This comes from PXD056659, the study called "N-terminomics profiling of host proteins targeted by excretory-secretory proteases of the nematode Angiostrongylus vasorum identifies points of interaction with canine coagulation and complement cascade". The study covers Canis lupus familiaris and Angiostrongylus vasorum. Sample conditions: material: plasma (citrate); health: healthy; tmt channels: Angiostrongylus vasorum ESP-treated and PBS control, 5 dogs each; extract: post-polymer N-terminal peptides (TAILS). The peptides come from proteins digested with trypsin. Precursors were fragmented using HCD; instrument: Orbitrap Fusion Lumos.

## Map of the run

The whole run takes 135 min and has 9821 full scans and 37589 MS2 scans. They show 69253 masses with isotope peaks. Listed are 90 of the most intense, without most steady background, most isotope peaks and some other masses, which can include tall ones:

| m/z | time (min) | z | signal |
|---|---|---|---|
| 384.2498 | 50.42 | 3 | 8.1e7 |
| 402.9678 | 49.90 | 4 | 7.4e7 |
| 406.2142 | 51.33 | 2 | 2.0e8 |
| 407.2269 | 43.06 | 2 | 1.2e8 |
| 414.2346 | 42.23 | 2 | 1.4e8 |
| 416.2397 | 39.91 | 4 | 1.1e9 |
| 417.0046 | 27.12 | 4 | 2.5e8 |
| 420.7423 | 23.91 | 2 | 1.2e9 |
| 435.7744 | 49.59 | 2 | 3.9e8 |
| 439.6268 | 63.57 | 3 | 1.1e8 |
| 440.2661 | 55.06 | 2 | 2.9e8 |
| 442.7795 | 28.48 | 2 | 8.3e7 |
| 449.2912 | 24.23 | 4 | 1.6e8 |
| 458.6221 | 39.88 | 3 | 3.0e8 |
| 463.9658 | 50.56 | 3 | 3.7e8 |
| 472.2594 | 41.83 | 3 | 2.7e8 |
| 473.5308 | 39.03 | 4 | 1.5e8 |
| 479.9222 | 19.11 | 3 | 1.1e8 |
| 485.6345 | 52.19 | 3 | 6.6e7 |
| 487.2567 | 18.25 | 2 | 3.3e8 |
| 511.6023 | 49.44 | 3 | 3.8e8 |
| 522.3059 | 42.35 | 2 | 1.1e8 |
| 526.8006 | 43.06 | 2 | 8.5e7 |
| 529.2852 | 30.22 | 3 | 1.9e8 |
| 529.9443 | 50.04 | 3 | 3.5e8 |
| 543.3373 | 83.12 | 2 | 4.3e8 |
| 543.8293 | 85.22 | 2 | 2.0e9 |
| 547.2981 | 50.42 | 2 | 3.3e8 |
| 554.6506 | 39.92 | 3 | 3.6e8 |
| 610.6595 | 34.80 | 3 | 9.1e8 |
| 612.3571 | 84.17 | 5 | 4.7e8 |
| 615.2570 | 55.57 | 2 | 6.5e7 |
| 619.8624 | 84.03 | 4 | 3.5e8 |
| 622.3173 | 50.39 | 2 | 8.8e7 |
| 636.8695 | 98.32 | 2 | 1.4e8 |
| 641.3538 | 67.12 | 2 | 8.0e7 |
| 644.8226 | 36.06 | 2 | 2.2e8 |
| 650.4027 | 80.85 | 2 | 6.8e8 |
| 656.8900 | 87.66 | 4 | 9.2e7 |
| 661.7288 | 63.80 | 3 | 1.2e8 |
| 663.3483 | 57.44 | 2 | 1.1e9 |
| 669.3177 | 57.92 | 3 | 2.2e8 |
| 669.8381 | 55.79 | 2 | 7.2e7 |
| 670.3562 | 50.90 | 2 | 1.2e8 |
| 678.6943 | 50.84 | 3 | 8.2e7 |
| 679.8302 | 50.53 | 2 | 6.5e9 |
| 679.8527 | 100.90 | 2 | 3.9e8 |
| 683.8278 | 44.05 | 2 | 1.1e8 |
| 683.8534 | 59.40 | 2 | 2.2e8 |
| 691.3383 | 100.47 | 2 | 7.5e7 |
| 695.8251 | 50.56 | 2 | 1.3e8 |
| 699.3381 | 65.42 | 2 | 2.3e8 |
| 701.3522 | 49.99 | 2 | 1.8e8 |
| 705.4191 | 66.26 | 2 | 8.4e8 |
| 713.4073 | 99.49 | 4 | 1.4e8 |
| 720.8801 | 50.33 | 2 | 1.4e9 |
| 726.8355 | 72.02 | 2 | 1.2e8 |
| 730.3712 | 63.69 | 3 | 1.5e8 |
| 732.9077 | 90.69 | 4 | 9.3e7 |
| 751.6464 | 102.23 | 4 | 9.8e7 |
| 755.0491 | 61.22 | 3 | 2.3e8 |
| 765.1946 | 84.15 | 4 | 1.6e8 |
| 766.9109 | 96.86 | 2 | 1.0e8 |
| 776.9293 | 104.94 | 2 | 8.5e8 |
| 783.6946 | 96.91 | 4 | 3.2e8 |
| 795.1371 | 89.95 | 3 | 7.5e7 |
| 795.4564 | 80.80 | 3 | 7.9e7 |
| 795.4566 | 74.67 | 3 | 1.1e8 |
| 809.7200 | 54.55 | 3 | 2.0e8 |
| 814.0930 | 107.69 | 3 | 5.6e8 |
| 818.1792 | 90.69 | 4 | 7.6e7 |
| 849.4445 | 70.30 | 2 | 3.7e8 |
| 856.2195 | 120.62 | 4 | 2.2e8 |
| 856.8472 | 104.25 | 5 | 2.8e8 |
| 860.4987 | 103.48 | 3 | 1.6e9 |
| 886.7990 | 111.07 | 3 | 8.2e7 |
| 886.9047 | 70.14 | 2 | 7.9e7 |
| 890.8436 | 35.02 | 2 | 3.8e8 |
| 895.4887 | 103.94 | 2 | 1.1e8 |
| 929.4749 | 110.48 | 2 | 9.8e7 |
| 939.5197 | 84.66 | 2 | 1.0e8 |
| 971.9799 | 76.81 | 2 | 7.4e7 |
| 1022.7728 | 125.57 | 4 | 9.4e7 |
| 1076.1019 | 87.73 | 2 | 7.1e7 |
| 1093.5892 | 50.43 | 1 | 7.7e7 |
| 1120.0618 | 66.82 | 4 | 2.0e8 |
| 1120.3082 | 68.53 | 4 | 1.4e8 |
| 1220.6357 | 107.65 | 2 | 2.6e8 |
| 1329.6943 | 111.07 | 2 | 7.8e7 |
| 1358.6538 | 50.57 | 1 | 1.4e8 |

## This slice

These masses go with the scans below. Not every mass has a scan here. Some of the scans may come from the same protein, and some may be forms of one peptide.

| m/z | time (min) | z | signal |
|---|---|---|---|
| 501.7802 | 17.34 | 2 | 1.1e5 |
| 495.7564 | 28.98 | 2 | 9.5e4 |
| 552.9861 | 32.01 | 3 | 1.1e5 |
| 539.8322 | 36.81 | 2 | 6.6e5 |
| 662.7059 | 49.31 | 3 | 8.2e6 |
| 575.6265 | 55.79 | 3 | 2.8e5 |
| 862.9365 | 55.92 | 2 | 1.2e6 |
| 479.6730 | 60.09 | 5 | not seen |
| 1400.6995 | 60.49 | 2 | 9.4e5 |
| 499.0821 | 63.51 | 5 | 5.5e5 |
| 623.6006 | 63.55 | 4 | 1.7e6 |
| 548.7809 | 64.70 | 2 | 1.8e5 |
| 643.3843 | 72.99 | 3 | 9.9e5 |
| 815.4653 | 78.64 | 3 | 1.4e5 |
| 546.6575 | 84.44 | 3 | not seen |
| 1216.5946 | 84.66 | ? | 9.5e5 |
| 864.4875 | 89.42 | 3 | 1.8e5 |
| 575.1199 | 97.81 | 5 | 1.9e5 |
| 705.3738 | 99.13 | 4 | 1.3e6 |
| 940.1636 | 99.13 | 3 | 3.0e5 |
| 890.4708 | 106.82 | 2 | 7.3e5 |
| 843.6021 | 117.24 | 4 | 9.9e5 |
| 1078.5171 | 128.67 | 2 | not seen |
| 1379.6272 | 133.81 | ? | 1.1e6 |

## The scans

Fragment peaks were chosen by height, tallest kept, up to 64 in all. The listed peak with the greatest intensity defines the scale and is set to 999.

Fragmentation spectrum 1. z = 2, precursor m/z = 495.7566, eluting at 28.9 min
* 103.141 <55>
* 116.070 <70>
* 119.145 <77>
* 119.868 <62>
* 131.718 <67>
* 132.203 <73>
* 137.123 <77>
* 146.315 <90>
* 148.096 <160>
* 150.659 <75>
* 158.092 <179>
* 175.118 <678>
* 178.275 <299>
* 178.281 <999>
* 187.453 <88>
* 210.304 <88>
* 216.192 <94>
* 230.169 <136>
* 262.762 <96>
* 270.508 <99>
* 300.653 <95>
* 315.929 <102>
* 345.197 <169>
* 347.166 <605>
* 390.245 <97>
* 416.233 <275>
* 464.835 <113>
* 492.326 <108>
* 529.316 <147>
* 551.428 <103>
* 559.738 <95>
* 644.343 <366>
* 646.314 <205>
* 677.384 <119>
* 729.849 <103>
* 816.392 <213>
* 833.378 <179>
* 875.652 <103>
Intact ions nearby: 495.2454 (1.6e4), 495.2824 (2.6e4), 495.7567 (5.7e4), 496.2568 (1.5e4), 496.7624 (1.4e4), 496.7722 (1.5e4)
Peak assignments: 175.118 (y1) | 347.166 (y3) | 646.314 (y6) | 345.197 (b1) | 416.233 (b2) | 529.316 (b3) | 644.343 (b4) | 816.392 (b6) | 158.092 (y1-NH3) | 230.169 (cleaved tag)
Interpretation: [+229.1629]-DAIDGDR
Conf.: high, 95%
Source protein: Complement C3 (C3, A0A8C0NYP3, Canis lupus)

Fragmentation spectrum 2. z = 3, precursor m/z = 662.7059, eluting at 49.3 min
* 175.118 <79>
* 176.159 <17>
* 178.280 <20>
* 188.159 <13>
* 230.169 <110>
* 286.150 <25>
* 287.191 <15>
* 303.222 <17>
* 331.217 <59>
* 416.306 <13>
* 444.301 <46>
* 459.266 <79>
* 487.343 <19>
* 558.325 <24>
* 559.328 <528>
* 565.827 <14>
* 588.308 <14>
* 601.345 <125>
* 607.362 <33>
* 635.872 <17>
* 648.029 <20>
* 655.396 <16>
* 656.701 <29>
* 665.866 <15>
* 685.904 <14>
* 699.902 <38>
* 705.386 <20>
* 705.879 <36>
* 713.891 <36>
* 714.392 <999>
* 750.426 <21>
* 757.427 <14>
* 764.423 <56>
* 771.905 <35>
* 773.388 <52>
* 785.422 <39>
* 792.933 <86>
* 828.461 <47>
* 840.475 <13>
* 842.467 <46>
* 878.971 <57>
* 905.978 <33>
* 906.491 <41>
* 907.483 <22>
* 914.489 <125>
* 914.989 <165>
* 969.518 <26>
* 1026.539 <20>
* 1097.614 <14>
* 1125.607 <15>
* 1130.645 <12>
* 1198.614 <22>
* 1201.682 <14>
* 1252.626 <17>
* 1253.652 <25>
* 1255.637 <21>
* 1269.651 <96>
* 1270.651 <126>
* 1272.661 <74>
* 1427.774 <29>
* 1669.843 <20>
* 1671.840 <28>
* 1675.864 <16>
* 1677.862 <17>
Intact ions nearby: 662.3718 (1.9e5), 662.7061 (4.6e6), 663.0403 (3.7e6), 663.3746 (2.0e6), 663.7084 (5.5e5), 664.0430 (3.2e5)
Peak assignments: 175.118 (y1) | 459.266 (y4) | 588.308 (y5) | 773.388 (y7) | 1130.645 (y8) | 565.827 (y8++) | 1201.682 (y9) | 601.345 (y9++) | 665.866 (y10++) | 1427.774 (y11) | 714.392 (y11++) | 771.905 (y12++) | 331.217 (b1) | 444.301 (b2) | 559.328 (b3) | 785.422 (b5) | 607.362 (b7++) | 635.872 (b8++) | 699.902 (b9++) | 764.423 (b10++) | 792.933 (b11++) | 842.467 (b12++) | 906.491 (b13++) | 286.150 (y2-NH3) | 705.386 (y11-H2O++) | 705.879 (y11-NH3++) | 303.222 (a1) | 416.306 (a2) | 757.427 (a5) | 656.701 (precursor-H2O+++) | 655.396 (internal PEAK[+229.1629]) | 840.475 (internal PEAK[+229.1629]GQ) | 230.169 (cleaved tag)
Interpretation: [+229.1629]-TLDPEAK[+229.1629]GQEGVQR
Conf.: very high, 99%
Source protein: Complement C3 (C3, A0A8C0NYP3, Canis lupus)

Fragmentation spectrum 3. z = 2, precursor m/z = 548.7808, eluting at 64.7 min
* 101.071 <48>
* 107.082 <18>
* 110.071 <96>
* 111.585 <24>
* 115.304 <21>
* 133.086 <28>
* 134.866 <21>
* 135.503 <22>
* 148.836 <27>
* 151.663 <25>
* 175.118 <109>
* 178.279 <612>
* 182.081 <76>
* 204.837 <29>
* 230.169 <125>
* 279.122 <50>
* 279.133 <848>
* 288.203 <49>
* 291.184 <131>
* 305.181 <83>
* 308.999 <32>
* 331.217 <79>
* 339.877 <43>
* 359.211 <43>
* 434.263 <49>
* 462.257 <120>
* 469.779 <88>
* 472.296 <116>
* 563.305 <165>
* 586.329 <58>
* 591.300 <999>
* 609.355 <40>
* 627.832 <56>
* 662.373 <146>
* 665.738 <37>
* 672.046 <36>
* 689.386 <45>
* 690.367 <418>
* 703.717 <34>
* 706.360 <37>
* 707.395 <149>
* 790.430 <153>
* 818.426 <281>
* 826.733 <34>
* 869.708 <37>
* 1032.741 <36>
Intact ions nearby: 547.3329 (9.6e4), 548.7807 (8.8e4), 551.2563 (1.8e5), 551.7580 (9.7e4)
Peak assignments: 182.081 (y1) | 279.133 (y2) | 331.217 (b1) | 462.257 (b2) | 591.300 (b3) | 690.367 (b4) | 818.426 (b5) | 434.263 (a2) | 563.305 (a3) | 662.373 (a4) | 790.430 (a5) | 101.071 (imm. Q) | 230.169 (cleaved tag)
Interpretation: [+229.1629]-TMEVQPY
Conf.: very high, 98%
Source protein: Complement C3 (C3, A0A8C0NYP3, Canis lupus)

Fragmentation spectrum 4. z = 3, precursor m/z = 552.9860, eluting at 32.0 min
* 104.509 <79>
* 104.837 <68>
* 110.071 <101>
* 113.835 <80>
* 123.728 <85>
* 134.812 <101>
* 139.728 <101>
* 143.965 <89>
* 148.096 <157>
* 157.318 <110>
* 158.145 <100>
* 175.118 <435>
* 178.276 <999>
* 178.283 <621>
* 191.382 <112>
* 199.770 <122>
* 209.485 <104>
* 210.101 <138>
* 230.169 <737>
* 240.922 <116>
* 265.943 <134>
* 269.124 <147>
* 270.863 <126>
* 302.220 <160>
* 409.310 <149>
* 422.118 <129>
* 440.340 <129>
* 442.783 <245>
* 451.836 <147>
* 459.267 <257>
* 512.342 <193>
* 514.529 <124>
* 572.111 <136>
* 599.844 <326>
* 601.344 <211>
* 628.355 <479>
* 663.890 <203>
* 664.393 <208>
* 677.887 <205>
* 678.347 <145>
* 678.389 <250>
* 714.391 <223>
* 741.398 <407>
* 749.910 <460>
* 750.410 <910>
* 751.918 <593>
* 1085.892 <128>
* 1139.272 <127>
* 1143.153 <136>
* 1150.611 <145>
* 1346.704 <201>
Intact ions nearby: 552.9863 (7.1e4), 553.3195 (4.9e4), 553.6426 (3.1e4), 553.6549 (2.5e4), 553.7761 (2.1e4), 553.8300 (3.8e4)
Against scan 2, this peptide measures about 329.16 Da lighter. Shared peaks include that scan's y1, y4 and y9++. Shifted by that mass, divided by the ion's charge: that scan's b7++ to 442.783 (b4++ here), b10++ to 599.844 (b7++ here), b11++ to 628.355 (b8++ here), b12++ to 677.887 (b9++ here).
Peak assignments: 175.118 (y1) | 459.267 (y4) | 601.344 (y9++) | 442.783 (b4++) | 599.844 (b7++) | 628.355 (b8++) | 677.887 (b9++) | 230.169 (cleaved tag) | 678.389 (b9++ 13C)
Interpretation: [+229.1629]-PEAK[+229.1629]GQEGVQR
Conf.: very high, 99%
Source protein: Complement C3 (C3, A0A8C0NYP3, Canis lupus)

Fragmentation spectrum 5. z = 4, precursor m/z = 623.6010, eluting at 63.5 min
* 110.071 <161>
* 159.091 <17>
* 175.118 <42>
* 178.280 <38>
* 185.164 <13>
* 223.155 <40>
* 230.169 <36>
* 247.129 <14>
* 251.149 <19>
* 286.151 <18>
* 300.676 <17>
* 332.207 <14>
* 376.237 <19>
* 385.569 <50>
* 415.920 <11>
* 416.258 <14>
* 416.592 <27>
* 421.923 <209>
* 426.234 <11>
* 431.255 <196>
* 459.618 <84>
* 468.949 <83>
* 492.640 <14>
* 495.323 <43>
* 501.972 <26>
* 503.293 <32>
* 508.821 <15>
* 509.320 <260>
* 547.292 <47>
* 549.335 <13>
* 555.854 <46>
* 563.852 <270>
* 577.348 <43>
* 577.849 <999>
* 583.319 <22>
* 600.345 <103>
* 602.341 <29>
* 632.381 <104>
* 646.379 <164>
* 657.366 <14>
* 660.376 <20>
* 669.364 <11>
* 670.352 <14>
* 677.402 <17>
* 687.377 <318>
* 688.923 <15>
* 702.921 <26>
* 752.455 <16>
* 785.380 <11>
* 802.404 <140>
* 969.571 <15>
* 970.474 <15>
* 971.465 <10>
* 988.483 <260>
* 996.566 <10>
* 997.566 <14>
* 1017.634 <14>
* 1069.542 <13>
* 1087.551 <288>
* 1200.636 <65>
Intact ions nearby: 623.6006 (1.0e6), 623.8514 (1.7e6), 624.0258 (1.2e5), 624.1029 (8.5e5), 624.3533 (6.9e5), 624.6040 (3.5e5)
Peak assignments: 175.118 (y1) | 416.258 (y3) | 503.293 (y4) | 600.345 (y5) | 300.676 (y5++) | 687.377 (y6) | 802.404 (y7) | 988.483 (y8) | 1087.551 (y9) | 1200.636 (y10) | 547.292 (b3) | 660.376 (b4) | 1017.634 (b5) | 509.320 (b5++) | 577.849 (b6++) | 385.569 (b6+++) | 646.379 (b7++) | 431.255 (b7+++) | 702.921 (b8++) | 468.949 (b8+++) | 752.455 (b9++) | 501.972 (b9+++) | 602.341 (b11+++) | 286.151 (y2-NH3) | 583.319 (y5-NH3) | 670.352 (y6-NH3) | 785.380 (y7-NH3) | 970.474 (y8-H2O) | 971.465 (y8-NH3) | 1069.542 (y9-H2O) | 632.381 (a4) | 223.155 (internal HI-CO) | 251.149 (internal HI) | 426.234 (internal PSLQ) | 495.323 (internal K[+229.1629]H) | 110.071 (imm. H) | 159.091 (imm. W) | 230.169 (cleaved tag)
Interpretation: [+229.1629]-STEIK[+229.1629]HHIVWDSPSLQR
Conf.: very high, 99%
Source protein: Complement C3 (C3, A0A8C0NYP3, Canis lupus)

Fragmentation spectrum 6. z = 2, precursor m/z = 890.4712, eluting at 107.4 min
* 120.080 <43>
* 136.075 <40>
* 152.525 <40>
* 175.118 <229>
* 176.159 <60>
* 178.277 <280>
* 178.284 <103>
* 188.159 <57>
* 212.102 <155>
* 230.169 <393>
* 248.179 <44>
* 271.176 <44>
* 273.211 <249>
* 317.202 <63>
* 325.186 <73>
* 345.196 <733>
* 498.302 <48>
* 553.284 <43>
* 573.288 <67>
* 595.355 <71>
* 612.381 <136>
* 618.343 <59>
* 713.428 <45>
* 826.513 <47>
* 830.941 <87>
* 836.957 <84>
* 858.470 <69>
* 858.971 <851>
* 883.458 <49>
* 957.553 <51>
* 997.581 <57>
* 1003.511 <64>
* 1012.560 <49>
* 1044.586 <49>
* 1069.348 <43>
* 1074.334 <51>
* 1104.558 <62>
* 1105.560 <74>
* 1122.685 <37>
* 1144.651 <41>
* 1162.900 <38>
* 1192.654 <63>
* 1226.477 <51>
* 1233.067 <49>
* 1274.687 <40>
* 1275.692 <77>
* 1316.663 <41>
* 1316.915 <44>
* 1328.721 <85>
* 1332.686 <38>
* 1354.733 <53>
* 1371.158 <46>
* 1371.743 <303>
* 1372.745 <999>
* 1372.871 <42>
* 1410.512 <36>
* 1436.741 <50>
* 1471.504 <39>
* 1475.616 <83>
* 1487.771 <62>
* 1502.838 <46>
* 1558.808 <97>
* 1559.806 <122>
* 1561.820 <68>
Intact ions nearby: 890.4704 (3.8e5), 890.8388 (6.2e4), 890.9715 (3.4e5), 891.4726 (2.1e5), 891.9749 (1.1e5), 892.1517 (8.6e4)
Peak assignments: 175.118 (y1) | 612.381 (y5) | 713.428 (y6) | 826.513 (y7) | 957.553 (y8) | 1044.586 (y9) | 345.196 (b1) | 271.176 (y2-NH3) | 498.302 (y4-NH3) | 595.355 (y5-NH3) | 1274.687 (y11-CH4SO) | 1371.743 (y12-CH4SO) | 1003.511 (b7-CH4SO) | 1104.558 (b8-CH4SO) | 317.202 (a1) | 858.470 (precursor-CH4SO++) | 325.186 (internal PNI) | 120.080 (imm. F) | 230.169 (cleaved tag) | 1105.560 (b8-CH4SO 13C)
Interpretation: [+229.1629]-DPM[+15.9949]FSMITPNILR
Conf.: high, 95%
Also possible: [+229.1629]-DPMFSM[+15.9949]ITPNILR [very low, 5%]
Source protein: Complement C3 (C3, A0A8C0NYP3, Canis lupus)

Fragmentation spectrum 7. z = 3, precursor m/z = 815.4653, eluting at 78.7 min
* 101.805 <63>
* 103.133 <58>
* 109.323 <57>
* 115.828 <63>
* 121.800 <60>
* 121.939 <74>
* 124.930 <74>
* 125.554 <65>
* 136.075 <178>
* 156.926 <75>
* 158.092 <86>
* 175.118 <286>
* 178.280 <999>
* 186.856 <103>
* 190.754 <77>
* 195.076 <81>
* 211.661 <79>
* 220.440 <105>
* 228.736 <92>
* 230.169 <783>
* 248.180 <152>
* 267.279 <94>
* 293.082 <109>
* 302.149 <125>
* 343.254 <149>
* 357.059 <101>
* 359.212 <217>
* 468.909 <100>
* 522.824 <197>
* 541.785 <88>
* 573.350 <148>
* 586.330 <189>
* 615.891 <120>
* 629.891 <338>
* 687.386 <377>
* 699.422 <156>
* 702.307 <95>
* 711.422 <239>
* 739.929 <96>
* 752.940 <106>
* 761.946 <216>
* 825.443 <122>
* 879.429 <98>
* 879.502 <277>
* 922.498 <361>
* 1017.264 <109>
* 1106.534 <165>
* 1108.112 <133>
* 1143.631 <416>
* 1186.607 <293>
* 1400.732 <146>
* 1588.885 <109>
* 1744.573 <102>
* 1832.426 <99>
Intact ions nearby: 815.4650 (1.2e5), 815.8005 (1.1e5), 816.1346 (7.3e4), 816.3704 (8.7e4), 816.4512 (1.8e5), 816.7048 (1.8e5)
Peak assignments: 175.118 (y1) | 825.443 (y7) | 922.498 (y8) | 1186.607 (y10) | 1400.732 (y12) | 879.502 (y13++) | 343.254 (b1) | 687.386 (b4) | 522.824 (b5++) | 573.350 (b6++) | 629.891 (b7++) | 711.422 (b8++) | 761.946 (b9++) | 158.092 (y1-NH3) | 752.940 (b9-H2O++) | 136.075 (imm. Y) | 230.169 (cleaved tag)
Interpretation: [+229.1629]-IQTDK[+229.1629]TIYTPSSTVLYR
Conf.: very high, 99%
Source protein: Complement C3 (C3, A0A8C0NYP3, Canis lupus)

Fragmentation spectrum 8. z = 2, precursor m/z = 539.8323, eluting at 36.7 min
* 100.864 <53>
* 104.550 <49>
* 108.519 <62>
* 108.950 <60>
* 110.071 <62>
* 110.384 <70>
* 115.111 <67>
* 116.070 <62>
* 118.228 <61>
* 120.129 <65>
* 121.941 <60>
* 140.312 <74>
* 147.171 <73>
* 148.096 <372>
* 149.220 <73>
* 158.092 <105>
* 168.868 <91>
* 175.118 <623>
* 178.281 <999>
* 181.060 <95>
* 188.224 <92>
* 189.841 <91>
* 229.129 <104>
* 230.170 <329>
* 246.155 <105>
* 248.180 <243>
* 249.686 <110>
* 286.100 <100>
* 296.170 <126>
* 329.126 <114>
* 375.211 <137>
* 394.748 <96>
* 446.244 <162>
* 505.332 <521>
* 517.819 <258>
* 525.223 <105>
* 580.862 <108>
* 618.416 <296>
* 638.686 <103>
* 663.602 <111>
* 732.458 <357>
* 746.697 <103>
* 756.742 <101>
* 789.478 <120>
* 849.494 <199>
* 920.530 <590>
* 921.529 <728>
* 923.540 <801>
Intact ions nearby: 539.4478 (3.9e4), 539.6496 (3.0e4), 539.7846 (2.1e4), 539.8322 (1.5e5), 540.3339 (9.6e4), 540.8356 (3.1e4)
Peak assignments: 175.118 (y1) | 246.155 (y2) | 505.332 (b2) | 618.416 (b3) | 732.458 (b4) | 158.092 (y1-NH3) | 229.129 (y2-NH3) | 230.170 (cleaved tag)
Interpretation: K[+229.1629]FLNTAR
Conf.: low, 60%
Source protein: Complement C3 (C3, A0A8C0NYP3, Canis lupus), if the peptide is right

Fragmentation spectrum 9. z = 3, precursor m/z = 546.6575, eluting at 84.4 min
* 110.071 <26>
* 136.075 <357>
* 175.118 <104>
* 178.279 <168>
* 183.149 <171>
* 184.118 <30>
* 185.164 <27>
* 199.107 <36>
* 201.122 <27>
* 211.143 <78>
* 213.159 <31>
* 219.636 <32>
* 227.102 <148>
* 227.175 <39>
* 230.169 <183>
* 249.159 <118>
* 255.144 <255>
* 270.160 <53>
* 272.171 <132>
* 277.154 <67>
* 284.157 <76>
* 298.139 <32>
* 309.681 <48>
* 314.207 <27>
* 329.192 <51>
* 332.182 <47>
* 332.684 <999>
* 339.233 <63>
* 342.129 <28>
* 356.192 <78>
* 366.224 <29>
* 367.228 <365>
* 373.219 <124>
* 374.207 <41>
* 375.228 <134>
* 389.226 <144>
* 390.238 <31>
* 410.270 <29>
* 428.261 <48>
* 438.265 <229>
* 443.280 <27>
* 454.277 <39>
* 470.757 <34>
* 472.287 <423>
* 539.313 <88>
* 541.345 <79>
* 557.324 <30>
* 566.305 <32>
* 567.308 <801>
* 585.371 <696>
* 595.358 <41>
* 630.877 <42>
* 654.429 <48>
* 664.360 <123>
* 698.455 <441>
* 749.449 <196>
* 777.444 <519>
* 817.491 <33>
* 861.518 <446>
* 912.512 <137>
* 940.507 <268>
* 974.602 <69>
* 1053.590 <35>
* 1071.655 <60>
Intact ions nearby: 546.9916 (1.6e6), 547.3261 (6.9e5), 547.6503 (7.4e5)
Peak assignments: 175.118 (y1) | 272.171 (y2) | 373.219 (y3) | 472.287 (y4) | 585.371 (y5) | 698.455 (y6) | 861.518 (y7) | 974.602 (y8) | 1071.655 (y9) | 367.228 (b1) | 184.118 (b1++) | 438.265 (b2) | 219.636 (b2++) | 567.308 (b3) | 284.157 (b3++) | 664.360 (b4) | 332.684 (b4++) | 777.444 (b5) | 389.226 (b5++) | 940.507 (b6) | 470.757 (b6++) | 1053.590 (b7) | 255.144 (y2-NH3) | 356.192 (y3-NH3) | 454.277 (y4-H2O) | 339.233 (a1) | 410.270 (a2) | 539.313 (a3) | 749.449 (a5) | 912.512 (a6) | 183.149 (internal PL-CO) | 185.164 (internal LV-CO) | 199.107 (internal TP) | 201.122 (internal VT) | 211.143 (internal PL) | 213.159 (internal LV) | 227.102 (internal EP) | 227.175 (internal IL) | 249.159 (internal LY-CO) | 277.154 (internal LY) | 298.139 (internal AEP) | 314.207 (internal LVT) | 374.207 (internal PLY) | 390.238 (internal LYI) | 110.071 (imm. H) | 136.075 (imm. Y) | 230.169 (cleaved tag)
Interpretation: [+229.1629]-HAEPLYILVTPR
Conf.: very high, 99%
Source protein: Complement C3 (LOC484960, A0A8C0P4C6, Canis lupus)

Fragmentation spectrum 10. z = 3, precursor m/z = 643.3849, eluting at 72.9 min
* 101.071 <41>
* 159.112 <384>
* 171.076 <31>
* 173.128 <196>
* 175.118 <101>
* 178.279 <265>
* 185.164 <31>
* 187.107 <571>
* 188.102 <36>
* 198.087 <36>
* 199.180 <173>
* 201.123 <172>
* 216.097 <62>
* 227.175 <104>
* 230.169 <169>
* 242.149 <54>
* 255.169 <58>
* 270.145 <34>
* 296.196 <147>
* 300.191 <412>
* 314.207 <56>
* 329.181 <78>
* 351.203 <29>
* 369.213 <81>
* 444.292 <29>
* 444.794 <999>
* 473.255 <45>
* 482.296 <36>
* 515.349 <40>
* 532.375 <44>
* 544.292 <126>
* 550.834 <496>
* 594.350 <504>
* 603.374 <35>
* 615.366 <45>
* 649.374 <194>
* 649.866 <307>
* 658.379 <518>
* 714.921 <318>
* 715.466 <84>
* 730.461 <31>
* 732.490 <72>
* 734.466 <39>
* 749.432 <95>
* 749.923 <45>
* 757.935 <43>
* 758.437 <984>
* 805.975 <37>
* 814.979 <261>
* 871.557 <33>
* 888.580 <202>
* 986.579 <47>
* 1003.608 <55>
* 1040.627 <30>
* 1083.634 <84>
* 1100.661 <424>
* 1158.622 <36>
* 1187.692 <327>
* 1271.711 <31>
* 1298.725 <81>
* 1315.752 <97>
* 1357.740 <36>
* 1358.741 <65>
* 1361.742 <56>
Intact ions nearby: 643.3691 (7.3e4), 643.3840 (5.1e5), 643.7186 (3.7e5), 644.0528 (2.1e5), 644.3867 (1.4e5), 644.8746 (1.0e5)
Peak assignments: 175.118 (y1) | 532.375 (y2) | 732.490 (y4) | 888.580 (y6) | 444.794 (y6++) | 1003.608 (y7) | 1100.661 (y8) | 550.834 (y8++) | 1187.692 (y9) | 594.350 (y9++) | 1315.752 (y10) | 658.379 (y10++) | 714.921 (y11++) | 758.437 (y12++) | 814.979 (y13++) | 187.107 (b2) | 300.191 (b3) | 515.349 (y2-NH3) | 715.466 (y4-NH3) | 871.557 (y6-NH3) | 986.579 (y7-NH3) | 1083.634 (y8-NH3) | 1298.725 (y10-NH3) | 649.374 (y10-H2O++) | 649.866 (y10-NH3++) | 749.432 (y12-H2O++) | 749.923 (y12-NH3++) | 805.975 (y13-H2O++) | 482.296 (b5-H2O) | 159.112 (a2) | 173.128 (internal IS-CO) | 188.102 (internal QS-CO) | 198.087 (internal QS-H2O) | 199.180 (internal II-CO) | 201.123 (internal IS) | 216.097 (internal QS) | 227.175 (internal II) | 242.149 (internal IQ) | 296.196 (internal IIS-H2O) | 314.207 (internal IIS) | 329.181 (internal SIQ) | 101.071 (imm. Q) | 230.169 (cleaved tag)
Interpretation: SVIISIQSPDGVTVK[+229.1629]R
Conf.: very high, 99%
Source protein: Complement C3 (C3, A0A8C0NYP3, Canis lupus)

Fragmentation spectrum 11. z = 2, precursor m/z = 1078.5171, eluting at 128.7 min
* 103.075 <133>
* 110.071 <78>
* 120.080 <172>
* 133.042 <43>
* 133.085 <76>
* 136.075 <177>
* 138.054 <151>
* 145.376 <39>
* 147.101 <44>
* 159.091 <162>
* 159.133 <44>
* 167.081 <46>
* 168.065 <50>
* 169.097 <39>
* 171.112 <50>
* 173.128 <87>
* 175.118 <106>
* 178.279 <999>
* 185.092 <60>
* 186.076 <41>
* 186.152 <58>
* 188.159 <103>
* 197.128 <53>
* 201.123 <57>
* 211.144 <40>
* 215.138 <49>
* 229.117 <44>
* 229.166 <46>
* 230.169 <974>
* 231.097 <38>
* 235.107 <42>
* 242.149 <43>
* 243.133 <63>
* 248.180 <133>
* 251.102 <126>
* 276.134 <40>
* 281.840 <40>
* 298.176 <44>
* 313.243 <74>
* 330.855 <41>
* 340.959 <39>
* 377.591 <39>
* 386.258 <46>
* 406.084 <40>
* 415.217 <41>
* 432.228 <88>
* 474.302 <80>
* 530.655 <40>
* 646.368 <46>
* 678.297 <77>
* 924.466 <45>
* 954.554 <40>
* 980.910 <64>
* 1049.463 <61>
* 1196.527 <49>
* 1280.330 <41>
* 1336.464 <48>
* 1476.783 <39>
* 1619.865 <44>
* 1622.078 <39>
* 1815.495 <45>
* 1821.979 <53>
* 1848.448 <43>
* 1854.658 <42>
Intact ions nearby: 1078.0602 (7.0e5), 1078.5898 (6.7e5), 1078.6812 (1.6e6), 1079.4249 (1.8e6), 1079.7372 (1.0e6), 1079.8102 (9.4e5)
Peak assignments: 175.118 (y1) | 474.302 (y4) | 432.228 (b2) | 678.297 (b4) | 1049.463 (b7) | 1196.527 (b8) | 120.080 (imm. F) | 230.169 (cleaved tag)
Interpretation: [+229.1629]-SDMDEELFLEEDIVSR
Conf.: moderate, 75%
Source protein: Complement C3 (C3, A0A8C0NYP3, Canis lupus), if the peptide is right

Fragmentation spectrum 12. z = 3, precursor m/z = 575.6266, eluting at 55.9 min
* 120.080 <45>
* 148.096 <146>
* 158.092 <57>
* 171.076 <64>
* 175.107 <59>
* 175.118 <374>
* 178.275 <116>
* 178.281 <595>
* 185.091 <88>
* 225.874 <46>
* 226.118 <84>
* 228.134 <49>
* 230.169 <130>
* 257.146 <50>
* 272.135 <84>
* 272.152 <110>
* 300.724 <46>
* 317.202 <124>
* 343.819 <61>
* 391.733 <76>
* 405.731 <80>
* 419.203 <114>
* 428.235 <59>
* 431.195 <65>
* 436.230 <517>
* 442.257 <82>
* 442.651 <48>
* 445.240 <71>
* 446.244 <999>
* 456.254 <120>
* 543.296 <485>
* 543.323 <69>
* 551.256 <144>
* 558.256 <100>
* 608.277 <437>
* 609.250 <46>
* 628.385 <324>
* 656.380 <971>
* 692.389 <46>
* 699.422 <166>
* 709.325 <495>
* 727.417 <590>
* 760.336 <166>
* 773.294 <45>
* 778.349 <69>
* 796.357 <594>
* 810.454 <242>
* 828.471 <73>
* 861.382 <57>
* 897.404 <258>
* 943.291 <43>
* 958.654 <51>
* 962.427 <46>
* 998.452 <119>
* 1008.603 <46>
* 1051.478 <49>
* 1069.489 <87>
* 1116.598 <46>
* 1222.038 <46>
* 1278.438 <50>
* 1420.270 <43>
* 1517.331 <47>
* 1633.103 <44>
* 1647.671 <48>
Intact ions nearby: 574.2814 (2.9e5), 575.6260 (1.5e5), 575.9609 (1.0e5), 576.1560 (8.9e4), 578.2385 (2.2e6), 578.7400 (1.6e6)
Peak assignments: 175.118 (y1) | 436.230 (y3) | 551.256 (y4) | 608.277 (y5) | 709.325 (y6) | 796.357 (y7) | 897.404 (y8) | 998.452 (y9) | 1069.489 (y10) | 317.202 (b1) | 446.244 (b2) | 543.296 (b3) | 656.380 (b4) | 727.417 (b5) | 828.471 (b6) | 158.092 (y1-NH3) | 272.135 (y2-NH3) | 419.203 (y3-NH3) | 778.349 (y7-H2O) | 1051.478 (y10-H2O) | 428.235 (b2-H2O) | 810.454 (b6-H2O) | 628.385 (a4) | 699.422 (a5) | 120.080 (imm. F) | 230.169 (cleaved tag)
Interpretation: [+229.1629]-SEPLATTSTGDFNR
Conf.: very high, 99%
Source protein: Thrombospondin-4 (THBS4, A0A8C0Q5B9, Canis lupus)

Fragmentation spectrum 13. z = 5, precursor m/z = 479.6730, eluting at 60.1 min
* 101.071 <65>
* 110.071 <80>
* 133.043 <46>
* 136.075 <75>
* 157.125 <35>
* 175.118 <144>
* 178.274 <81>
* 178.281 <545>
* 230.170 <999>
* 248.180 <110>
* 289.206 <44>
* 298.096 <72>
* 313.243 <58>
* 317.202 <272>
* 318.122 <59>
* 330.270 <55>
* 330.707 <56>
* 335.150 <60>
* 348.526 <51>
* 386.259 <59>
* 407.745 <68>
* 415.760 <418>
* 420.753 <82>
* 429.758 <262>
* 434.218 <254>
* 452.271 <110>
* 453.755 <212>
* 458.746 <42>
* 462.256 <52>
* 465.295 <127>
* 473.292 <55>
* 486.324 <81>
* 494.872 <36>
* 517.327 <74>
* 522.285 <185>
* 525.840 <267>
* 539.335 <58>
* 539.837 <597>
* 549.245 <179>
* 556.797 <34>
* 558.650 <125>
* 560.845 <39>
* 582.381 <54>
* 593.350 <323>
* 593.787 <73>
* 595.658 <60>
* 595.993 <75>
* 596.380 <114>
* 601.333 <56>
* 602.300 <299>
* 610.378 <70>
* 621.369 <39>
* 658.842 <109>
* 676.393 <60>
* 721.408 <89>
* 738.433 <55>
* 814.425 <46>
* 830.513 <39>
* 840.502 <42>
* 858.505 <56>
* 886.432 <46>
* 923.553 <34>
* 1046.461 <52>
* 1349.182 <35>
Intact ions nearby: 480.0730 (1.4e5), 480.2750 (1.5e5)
Peak assignments: 175.118 (y1) | 335.150 (y2) | 434.218 (y3) | 549.245 (y4) | 453.755 (y5++) | 522.285 (y6++) | 348.526 (y6+++) | 602.300 (y7++) | 658.842 (y8++) | 558.650 (y9+++) | 601.333 (y10+++) | 317.202 (b1) | 593.350 (b3) | 721.408 (b4) | 539.837 (b5++) | 596.380 (b6++) | 676.393 (b7++) | 923.553 (b9++) | 318.122 (y2-NH3) | 593.787 (y7-NH3++) | 462.256 (b2-H2O) | 289.206 (a1) | 452.271 (a2) | 298.096 (internal C[+57.0215]H) | 473.292 (internal K[+229.1629]D) | 486.324 (internal QK[+229.1629]) | 101.071 (imm. Q) | 110.071 (imm. H) | 133.043 (imm. C(cam)) | 136.075 (imm. Y) | 230.170 (cleaved tag)
Interpretation: [+229.1629]-SYLQK[+229.1629]IC[+57.0215]HK[+229.1629]DVC[+57.0215]R
Conf.: very high, 99%
Source protein: Complement C3 (LOC484960, A0A8C0P4C6, Canis lupus)

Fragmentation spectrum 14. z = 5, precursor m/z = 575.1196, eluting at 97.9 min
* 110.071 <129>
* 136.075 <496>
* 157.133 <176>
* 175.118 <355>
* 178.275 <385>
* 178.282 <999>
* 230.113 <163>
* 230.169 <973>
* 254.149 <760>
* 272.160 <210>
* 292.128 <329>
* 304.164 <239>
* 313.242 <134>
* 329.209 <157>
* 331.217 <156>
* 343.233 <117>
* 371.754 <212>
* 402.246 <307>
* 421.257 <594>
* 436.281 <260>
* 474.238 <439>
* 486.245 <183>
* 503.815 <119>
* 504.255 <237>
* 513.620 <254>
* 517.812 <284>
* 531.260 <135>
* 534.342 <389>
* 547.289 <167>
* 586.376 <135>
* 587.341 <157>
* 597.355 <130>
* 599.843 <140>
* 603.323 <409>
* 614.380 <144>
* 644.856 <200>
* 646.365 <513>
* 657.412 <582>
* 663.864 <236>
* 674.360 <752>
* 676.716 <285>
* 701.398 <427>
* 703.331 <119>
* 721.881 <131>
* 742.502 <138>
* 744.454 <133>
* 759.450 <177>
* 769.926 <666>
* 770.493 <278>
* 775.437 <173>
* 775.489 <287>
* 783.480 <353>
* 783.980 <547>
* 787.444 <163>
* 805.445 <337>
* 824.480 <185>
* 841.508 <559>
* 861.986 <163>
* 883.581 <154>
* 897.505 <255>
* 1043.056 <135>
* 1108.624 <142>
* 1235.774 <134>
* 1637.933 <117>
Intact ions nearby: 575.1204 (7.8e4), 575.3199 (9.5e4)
Peak assignments: 175.118 (y1) | 402.246 (y3) | 703.331 (y6) | 587.341 (y8++) | 644.856 (y9++) | 701.398 (y10++) | 769.926 (y11++) | 513.620 (y11+++) | 805.445 (y12++) | 861.986 (y13++) | 897.505 (y14++) | 504.255 (b4) | 603.323 (b5) | 674.360 (b6) | 787.444 (b7) | 486.245 (b4-H2O) | 646.365 (a6) | 759.450 (a7) | 292.128 (internal AGY) | 586.376 (internal LDK[+229.1629]) | 657.412 (internal K[+229.1629]LEG) | 110.071 (imm. H) | 136.075 (imm. Y) | 230.169 (cleaved tag)
Interpretation: RPYSVAIAGYALAHLDK[+229.1629]LEGDNLR
Conf.: very high, 99%
Source protein: Complement C3 (C3, A0A8C0NYP3, Canis lupus)

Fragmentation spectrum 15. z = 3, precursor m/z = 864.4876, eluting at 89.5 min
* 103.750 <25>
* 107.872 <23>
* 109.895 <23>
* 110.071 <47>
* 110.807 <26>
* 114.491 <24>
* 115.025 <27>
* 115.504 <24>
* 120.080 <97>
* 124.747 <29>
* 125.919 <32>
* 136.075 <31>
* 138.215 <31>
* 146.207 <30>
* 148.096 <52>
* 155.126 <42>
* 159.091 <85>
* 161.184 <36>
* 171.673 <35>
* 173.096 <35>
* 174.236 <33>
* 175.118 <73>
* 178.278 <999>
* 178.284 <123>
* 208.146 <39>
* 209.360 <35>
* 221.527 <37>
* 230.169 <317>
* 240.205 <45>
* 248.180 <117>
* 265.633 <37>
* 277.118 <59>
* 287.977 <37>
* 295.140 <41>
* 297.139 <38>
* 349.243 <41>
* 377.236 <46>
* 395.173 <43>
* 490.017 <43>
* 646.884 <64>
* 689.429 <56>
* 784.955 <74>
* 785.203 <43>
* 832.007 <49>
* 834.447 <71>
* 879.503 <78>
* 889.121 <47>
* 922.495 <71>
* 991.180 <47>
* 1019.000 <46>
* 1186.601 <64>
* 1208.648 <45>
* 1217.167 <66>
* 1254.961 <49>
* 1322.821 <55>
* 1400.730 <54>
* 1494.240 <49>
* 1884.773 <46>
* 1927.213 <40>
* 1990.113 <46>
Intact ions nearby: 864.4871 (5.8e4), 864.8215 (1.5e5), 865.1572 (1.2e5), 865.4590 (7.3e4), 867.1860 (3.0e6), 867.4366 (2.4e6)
Against scan 7, this peptide measures about 147.07 Da heavier. The peaks in common include that scan's y1, y8, y10, y12 and y13++. Moved by the same mass, divided by the ion's charge: that scan's b4 to 834.447 (b5 here), b6++ to 646.884 (b7++ here), b8++ to 784.955 (b9++ here).
Peak assignments: 175.118 (y1) | 922.495 (y8) | 1186.601 (y10) | 1400.730 (y12) | 879.503 (y13++) | 377.236 (b1) | 834.447 (b5) | 646.884 (b7++) | 784.955 (b9++) | 349.243 (a1) | 120.080 (imm. F) | 136.075 (imm. Y) | 230.169 (cleaved tag)
Interpretation: [+229.1629]-FIQTDK[+229.1629]TIYTPSSTVLYR
Conf.: high, 90%
Source protein: Complement C3 (C3, A0A8C0NYP3, Canis lupus)

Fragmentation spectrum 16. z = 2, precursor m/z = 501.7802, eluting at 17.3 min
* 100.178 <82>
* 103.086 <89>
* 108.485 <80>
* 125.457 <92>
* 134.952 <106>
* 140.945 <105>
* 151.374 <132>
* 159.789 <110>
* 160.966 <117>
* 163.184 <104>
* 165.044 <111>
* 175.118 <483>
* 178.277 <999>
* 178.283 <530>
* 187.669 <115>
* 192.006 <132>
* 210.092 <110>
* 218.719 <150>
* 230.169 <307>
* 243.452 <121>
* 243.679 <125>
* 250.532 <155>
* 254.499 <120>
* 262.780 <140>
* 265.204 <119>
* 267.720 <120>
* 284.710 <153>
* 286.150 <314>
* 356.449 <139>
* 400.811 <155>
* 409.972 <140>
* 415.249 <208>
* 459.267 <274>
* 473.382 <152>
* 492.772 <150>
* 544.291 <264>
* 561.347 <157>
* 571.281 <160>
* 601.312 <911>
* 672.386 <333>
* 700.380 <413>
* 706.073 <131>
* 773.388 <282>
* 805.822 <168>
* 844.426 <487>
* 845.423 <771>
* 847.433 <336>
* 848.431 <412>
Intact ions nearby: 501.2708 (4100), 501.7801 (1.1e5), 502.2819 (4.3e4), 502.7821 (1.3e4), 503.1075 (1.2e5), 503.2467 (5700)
Peak assignments: 175.118 (y1) | 459.267 (y4) | 415.249 (b2) | 544.291 (b3) | 601.312 (b4) | 700.380 (b5) | 286.150 (y2-NH3) | 571.281 (y5-NH3) | 672.386 (a5) | 492.772 (precursor-H2O++) | 230.169 (cleaved tag)
Interpretation: [+229.1629]-GQEGVQR
Conf.: high, 95%
Source protein: Complement C3 (C3, A0A8C0NYP3, Canis lupus)

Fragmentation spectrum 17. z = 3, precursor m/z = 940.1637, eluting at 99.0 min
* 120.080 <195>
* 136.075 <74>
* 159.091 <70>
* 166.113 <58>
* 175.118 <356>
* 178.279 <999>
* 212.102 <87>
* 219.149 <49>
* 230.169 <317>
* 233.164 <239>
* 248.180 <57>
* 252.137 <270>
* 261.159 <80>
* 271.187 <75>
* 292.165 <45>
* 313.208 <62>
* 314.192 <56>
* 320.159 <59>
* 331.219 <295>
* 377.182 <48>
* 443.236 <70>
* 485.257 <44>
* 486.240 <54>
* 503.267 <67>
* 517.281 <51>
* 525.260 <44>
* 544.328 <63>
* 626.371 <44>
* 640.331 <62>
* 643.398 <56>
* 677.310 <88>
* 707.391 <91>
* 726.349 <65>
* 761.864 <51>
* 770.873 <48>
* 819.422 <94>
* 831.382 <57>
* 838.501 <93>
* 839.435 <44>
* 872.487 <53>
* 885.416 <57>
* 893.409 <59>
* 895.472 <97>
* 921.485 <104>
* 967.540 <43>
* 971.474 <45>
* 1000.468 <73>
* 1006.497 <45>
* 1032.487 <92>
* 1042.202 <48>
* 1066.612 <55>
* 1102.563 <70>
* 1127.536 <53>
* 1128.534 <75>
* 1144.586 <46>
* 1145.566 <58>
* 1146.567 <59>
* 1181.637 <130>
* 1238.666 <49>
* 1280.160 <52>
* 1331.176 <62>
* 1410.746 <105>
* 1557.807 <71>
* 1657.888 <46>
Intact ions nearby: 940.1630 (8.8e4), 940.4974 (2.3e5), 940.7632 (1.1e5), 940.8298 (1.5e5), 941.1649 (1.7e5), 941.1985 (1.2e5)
Peak assignments: 175.118 (y1) | 331.219 (y2) | 166.113 (y2++) | 503.267 (y4) | 252.137 (y4++) | 525.260 (y9++) | 819.422 (y15++) | 261.159 (b2) | 838.501 (b5) | 967.540 (b6) | 1066.612 (b7) | 1181.637 (b8) | 1238.666 (b9) | 1410.746 (b11) | 1557.807 (b12) | 313.208 (y2-H2O) | 314.192 (y2-NH3) | 485.257 (y4-H2O) | 486.240 (y4-NH3) | 885.416 (y8-NH3) | 1032.487 (y9-NH3) | 1144.586 (y10-H2O) | 1145.566 (y10-NH3) | 233.164 (a2) | 320.159 (internal TAF) | 377.182 (internal GTAF) | 544.328 (internal GK[+229.1629]E) | 643.398 (internal GK[+229.1629]EV) | 707.391 (internal YGK[+229.1629]E) | 120.080 (imm. F) | 136.075 (imm. Y) | 230.169 (cleaved tag) | 1146.567 (y10-NH3 13C)
Interpretation: FLYGK[+229.1629]EVDGTAFVIFGVQDGDRR
Conf.: very high, 99%
Source protein: Complement C3 (C3, A0A8C0NYP3, Canis lupus)

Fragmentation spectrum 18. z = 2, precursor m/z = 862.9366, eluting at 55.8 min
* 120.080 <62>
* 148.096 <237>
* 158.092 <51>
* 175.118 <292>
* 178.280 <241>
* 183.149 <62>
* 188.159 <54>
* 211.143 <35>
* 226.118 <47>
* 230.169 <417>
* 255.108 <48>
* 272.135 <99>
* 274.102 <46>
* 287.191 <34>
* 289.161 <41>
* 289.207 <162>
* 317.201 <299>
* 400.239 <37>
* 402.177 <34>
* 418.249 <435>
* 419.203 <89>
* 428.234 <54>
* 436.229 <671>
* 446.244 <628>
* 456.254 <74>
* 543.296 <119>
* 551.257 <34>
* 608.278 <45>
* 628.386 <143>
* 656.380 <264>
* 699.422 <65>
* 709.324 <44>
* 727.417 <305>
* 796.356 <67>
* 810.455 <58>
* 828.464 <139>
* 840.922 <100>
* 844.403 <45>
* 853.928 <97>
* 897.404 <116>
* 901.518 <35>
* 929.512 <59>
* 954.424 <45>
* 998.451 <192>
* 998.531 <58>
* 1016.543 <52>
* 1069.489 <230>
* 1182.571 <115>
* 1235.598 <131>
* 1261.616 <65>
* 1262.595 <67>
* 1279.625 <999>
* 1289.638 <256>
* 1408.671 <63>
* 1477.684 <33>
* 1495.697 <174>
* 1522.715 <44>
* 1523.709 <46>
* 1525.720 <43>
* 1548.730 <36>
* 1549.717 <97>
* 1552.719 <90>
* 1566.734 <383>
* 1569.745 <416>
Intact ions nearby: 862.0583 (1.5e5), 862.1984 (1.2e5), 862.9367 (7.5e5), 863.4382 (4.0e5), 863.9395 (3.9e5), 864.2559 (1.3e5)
Same neutral mass as scan 12, at another charge and at about the same time. The peaks in common include that scan's y3, y4, y5, y6, y7, y8, y9 and y10.
Peak assignments: 175.118 (y1) | 289.161 (y2) | 436.229 (y3) | 551.257 (y4) | 608.278 (y5) | 709.324 (y6) | 796.356 (y7) | 897.404 (y8) | 998.451 (y9) | 1069.489 (y10) | 1182.571 (y11) | 1279.625 (y12) | 1408.671 (y13) | 317.201 (b1) | 446.244 (b2) | 543.296 (b3) | 656.380 (b4) | 727.417 (b5) | 828.464 (b6) | 929.512 (b7) | 1016.543 (b8) | 1289.638 (b11) | 158.092 (y1-NH3) | 272.135 (y2-NH3) | 419.203 (y3-NH3) | 1261.616 (y12-H2O) | 1262.595 (y12-NH3) | 428.234 (b2-H2O) | 810.455 (b6-H2O) | 998.531 (b8-H2O) | 289.207 (a1) | 418.249 (a2) | 628.386 (a4) | 699.422 (a5) | 901.518 (a7) | 853.928 (precursor-H2O++) | 183.149 (internal PL-CO) | 211.143 (internal PL) | 274.102 (internal TGD) | 120.080 (imm. F) | 230.169 (cleaved tag)
Interpretation: [+229.1629]-SEPLATTSTGDFNR
Conf.: very high, 99%
Source protein: Thrombospondin-4 (THBS4, A0A8C0Q5B9, Canis lupus)

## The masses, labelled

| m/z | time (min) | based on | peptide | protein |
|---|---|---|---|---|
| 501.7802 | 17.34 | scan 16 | [+229.1629]-GQEGVQR | Complement C3 (A0A8C0NYP3) |
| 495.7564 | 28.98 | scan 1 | [+229.1629]-DAIDGDR | Complement C3 (A0A8C0NYP3) |
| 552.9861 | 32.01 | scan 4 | [+229.1629]-PEAK[+229.1629]GQEGVQR | Complement C3 (A0A8C0NYP3) |
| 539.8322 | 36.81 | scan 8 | K[+229.1629]FLNTAR (uncertain) | Complement C3 (A0A8C0NYP3), if the peptide is right |
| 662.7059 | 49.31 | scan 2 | [+229.1629]-TLDPEAK[+229.1629]GQEGVQR | Complement C3 (A0A8C0NYP3) |
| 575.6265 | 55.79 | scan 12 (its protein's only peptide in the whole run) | [+229.1629]-SEPLATTSTGDFNR | THBS4 (rests on one peptide) |
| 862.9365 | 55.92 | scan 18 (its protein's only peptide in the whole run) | [+229.1629]-SEPLATTSTGDFNR | THBS4 (rests on one peptide) |
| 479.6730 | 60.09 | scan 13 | [+229.1629]-SYLQK[+229.1629]IC[+57.0215]HK[+229.1629]DVC[+57.0215]R | Complement C3 (A0A8C0P4C6) |
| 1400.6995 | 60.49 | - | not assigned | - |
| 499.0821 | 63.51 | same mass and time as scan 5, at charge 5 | [+229.1629]-STEIK[+229.1629]HHIVWDSPSLQR | Complement C3 (A0A8C0NYP3) |
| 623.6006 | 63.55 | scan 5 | [+229.1629]-STEIK[+229.1629]HHIVWDSPSLQR | Complement C3 (A0A8C0NYP3) |
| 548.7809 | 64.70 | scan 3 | [+229.1629]-TMEVQPY | Complement C3 (A0A8C0NYP3) |
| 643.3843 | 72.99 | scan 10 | SVIISIQSPDGVTVK[+229.1629]R | Complement C3 (A0A8C0NYP3) |
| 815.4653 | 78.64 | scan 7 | [+229.1629]-IQTDK[+229.1629]TIYTPSSTVLYR | Complement C3 (A0A8C0NYP3) |
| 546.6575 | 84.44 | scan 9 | [+229.1629]-HAEPLYILVTPR | Complement C3 (A0A8C0P4C6) |
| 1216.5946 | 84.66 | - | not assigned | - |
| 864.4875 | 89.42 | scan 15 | [+229.1629]-FIQTDK[+229.1629]TIYTPSSTVLYR | Complement C3 (A0A8C0NYP3) |
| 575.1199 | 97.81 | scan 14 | RPYSVAIAGYALAHLDK[+229.1629]LEGDNLR | Complement C3 (A0A8C0NYP3) |
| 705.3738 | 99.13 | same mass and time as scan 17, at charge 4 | FLYGK[+229.1629]EVDGTAFVIFGVQDGDRR | Complement C3 (A0A8C0NYP3) |
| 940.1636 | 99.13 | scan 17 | FLYGK[+229.1629]EVDGTAFVIFGVQDGDRR | Complement C3 (A0A8C0NYP3) |
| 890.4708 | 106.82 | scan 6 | [+229.1629]-DPM[+15.9949]FSMITPNILR (site uncertain) | Complement C3 (A0A8C0NYP3) |
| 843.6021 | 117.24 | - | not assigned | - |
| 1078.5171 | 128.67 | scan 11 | [+229.1629]-SDMDEELFLEEDIVSR (uncertain) | Complement C3 (A0A8C0NYP3), if the peptide is right |
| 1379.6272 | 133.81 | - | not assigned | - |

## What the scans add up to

- Scans 1, 2, 3, 4, 5, 6, 7, 10, 14, 15, 16 and 17: 12 peptides of Complement C3 (C3, A0A8C0NYP3, Canis lupus). These scans cover residues 73-85, 180-197, 211-226, 308-330, 488-494, 996-1009, 1043-1049, 1235-1258 and 1354-1370 of its 1713 residues. Scans 8 and 11 may belong here too.
- Scans 9 and 13: 2 peptides of Complement C3 (LOC484960, A0A8C0P4C6, Canis lupus). These scans cover residues 20-31 and 1499-1511 of its 1662 residues.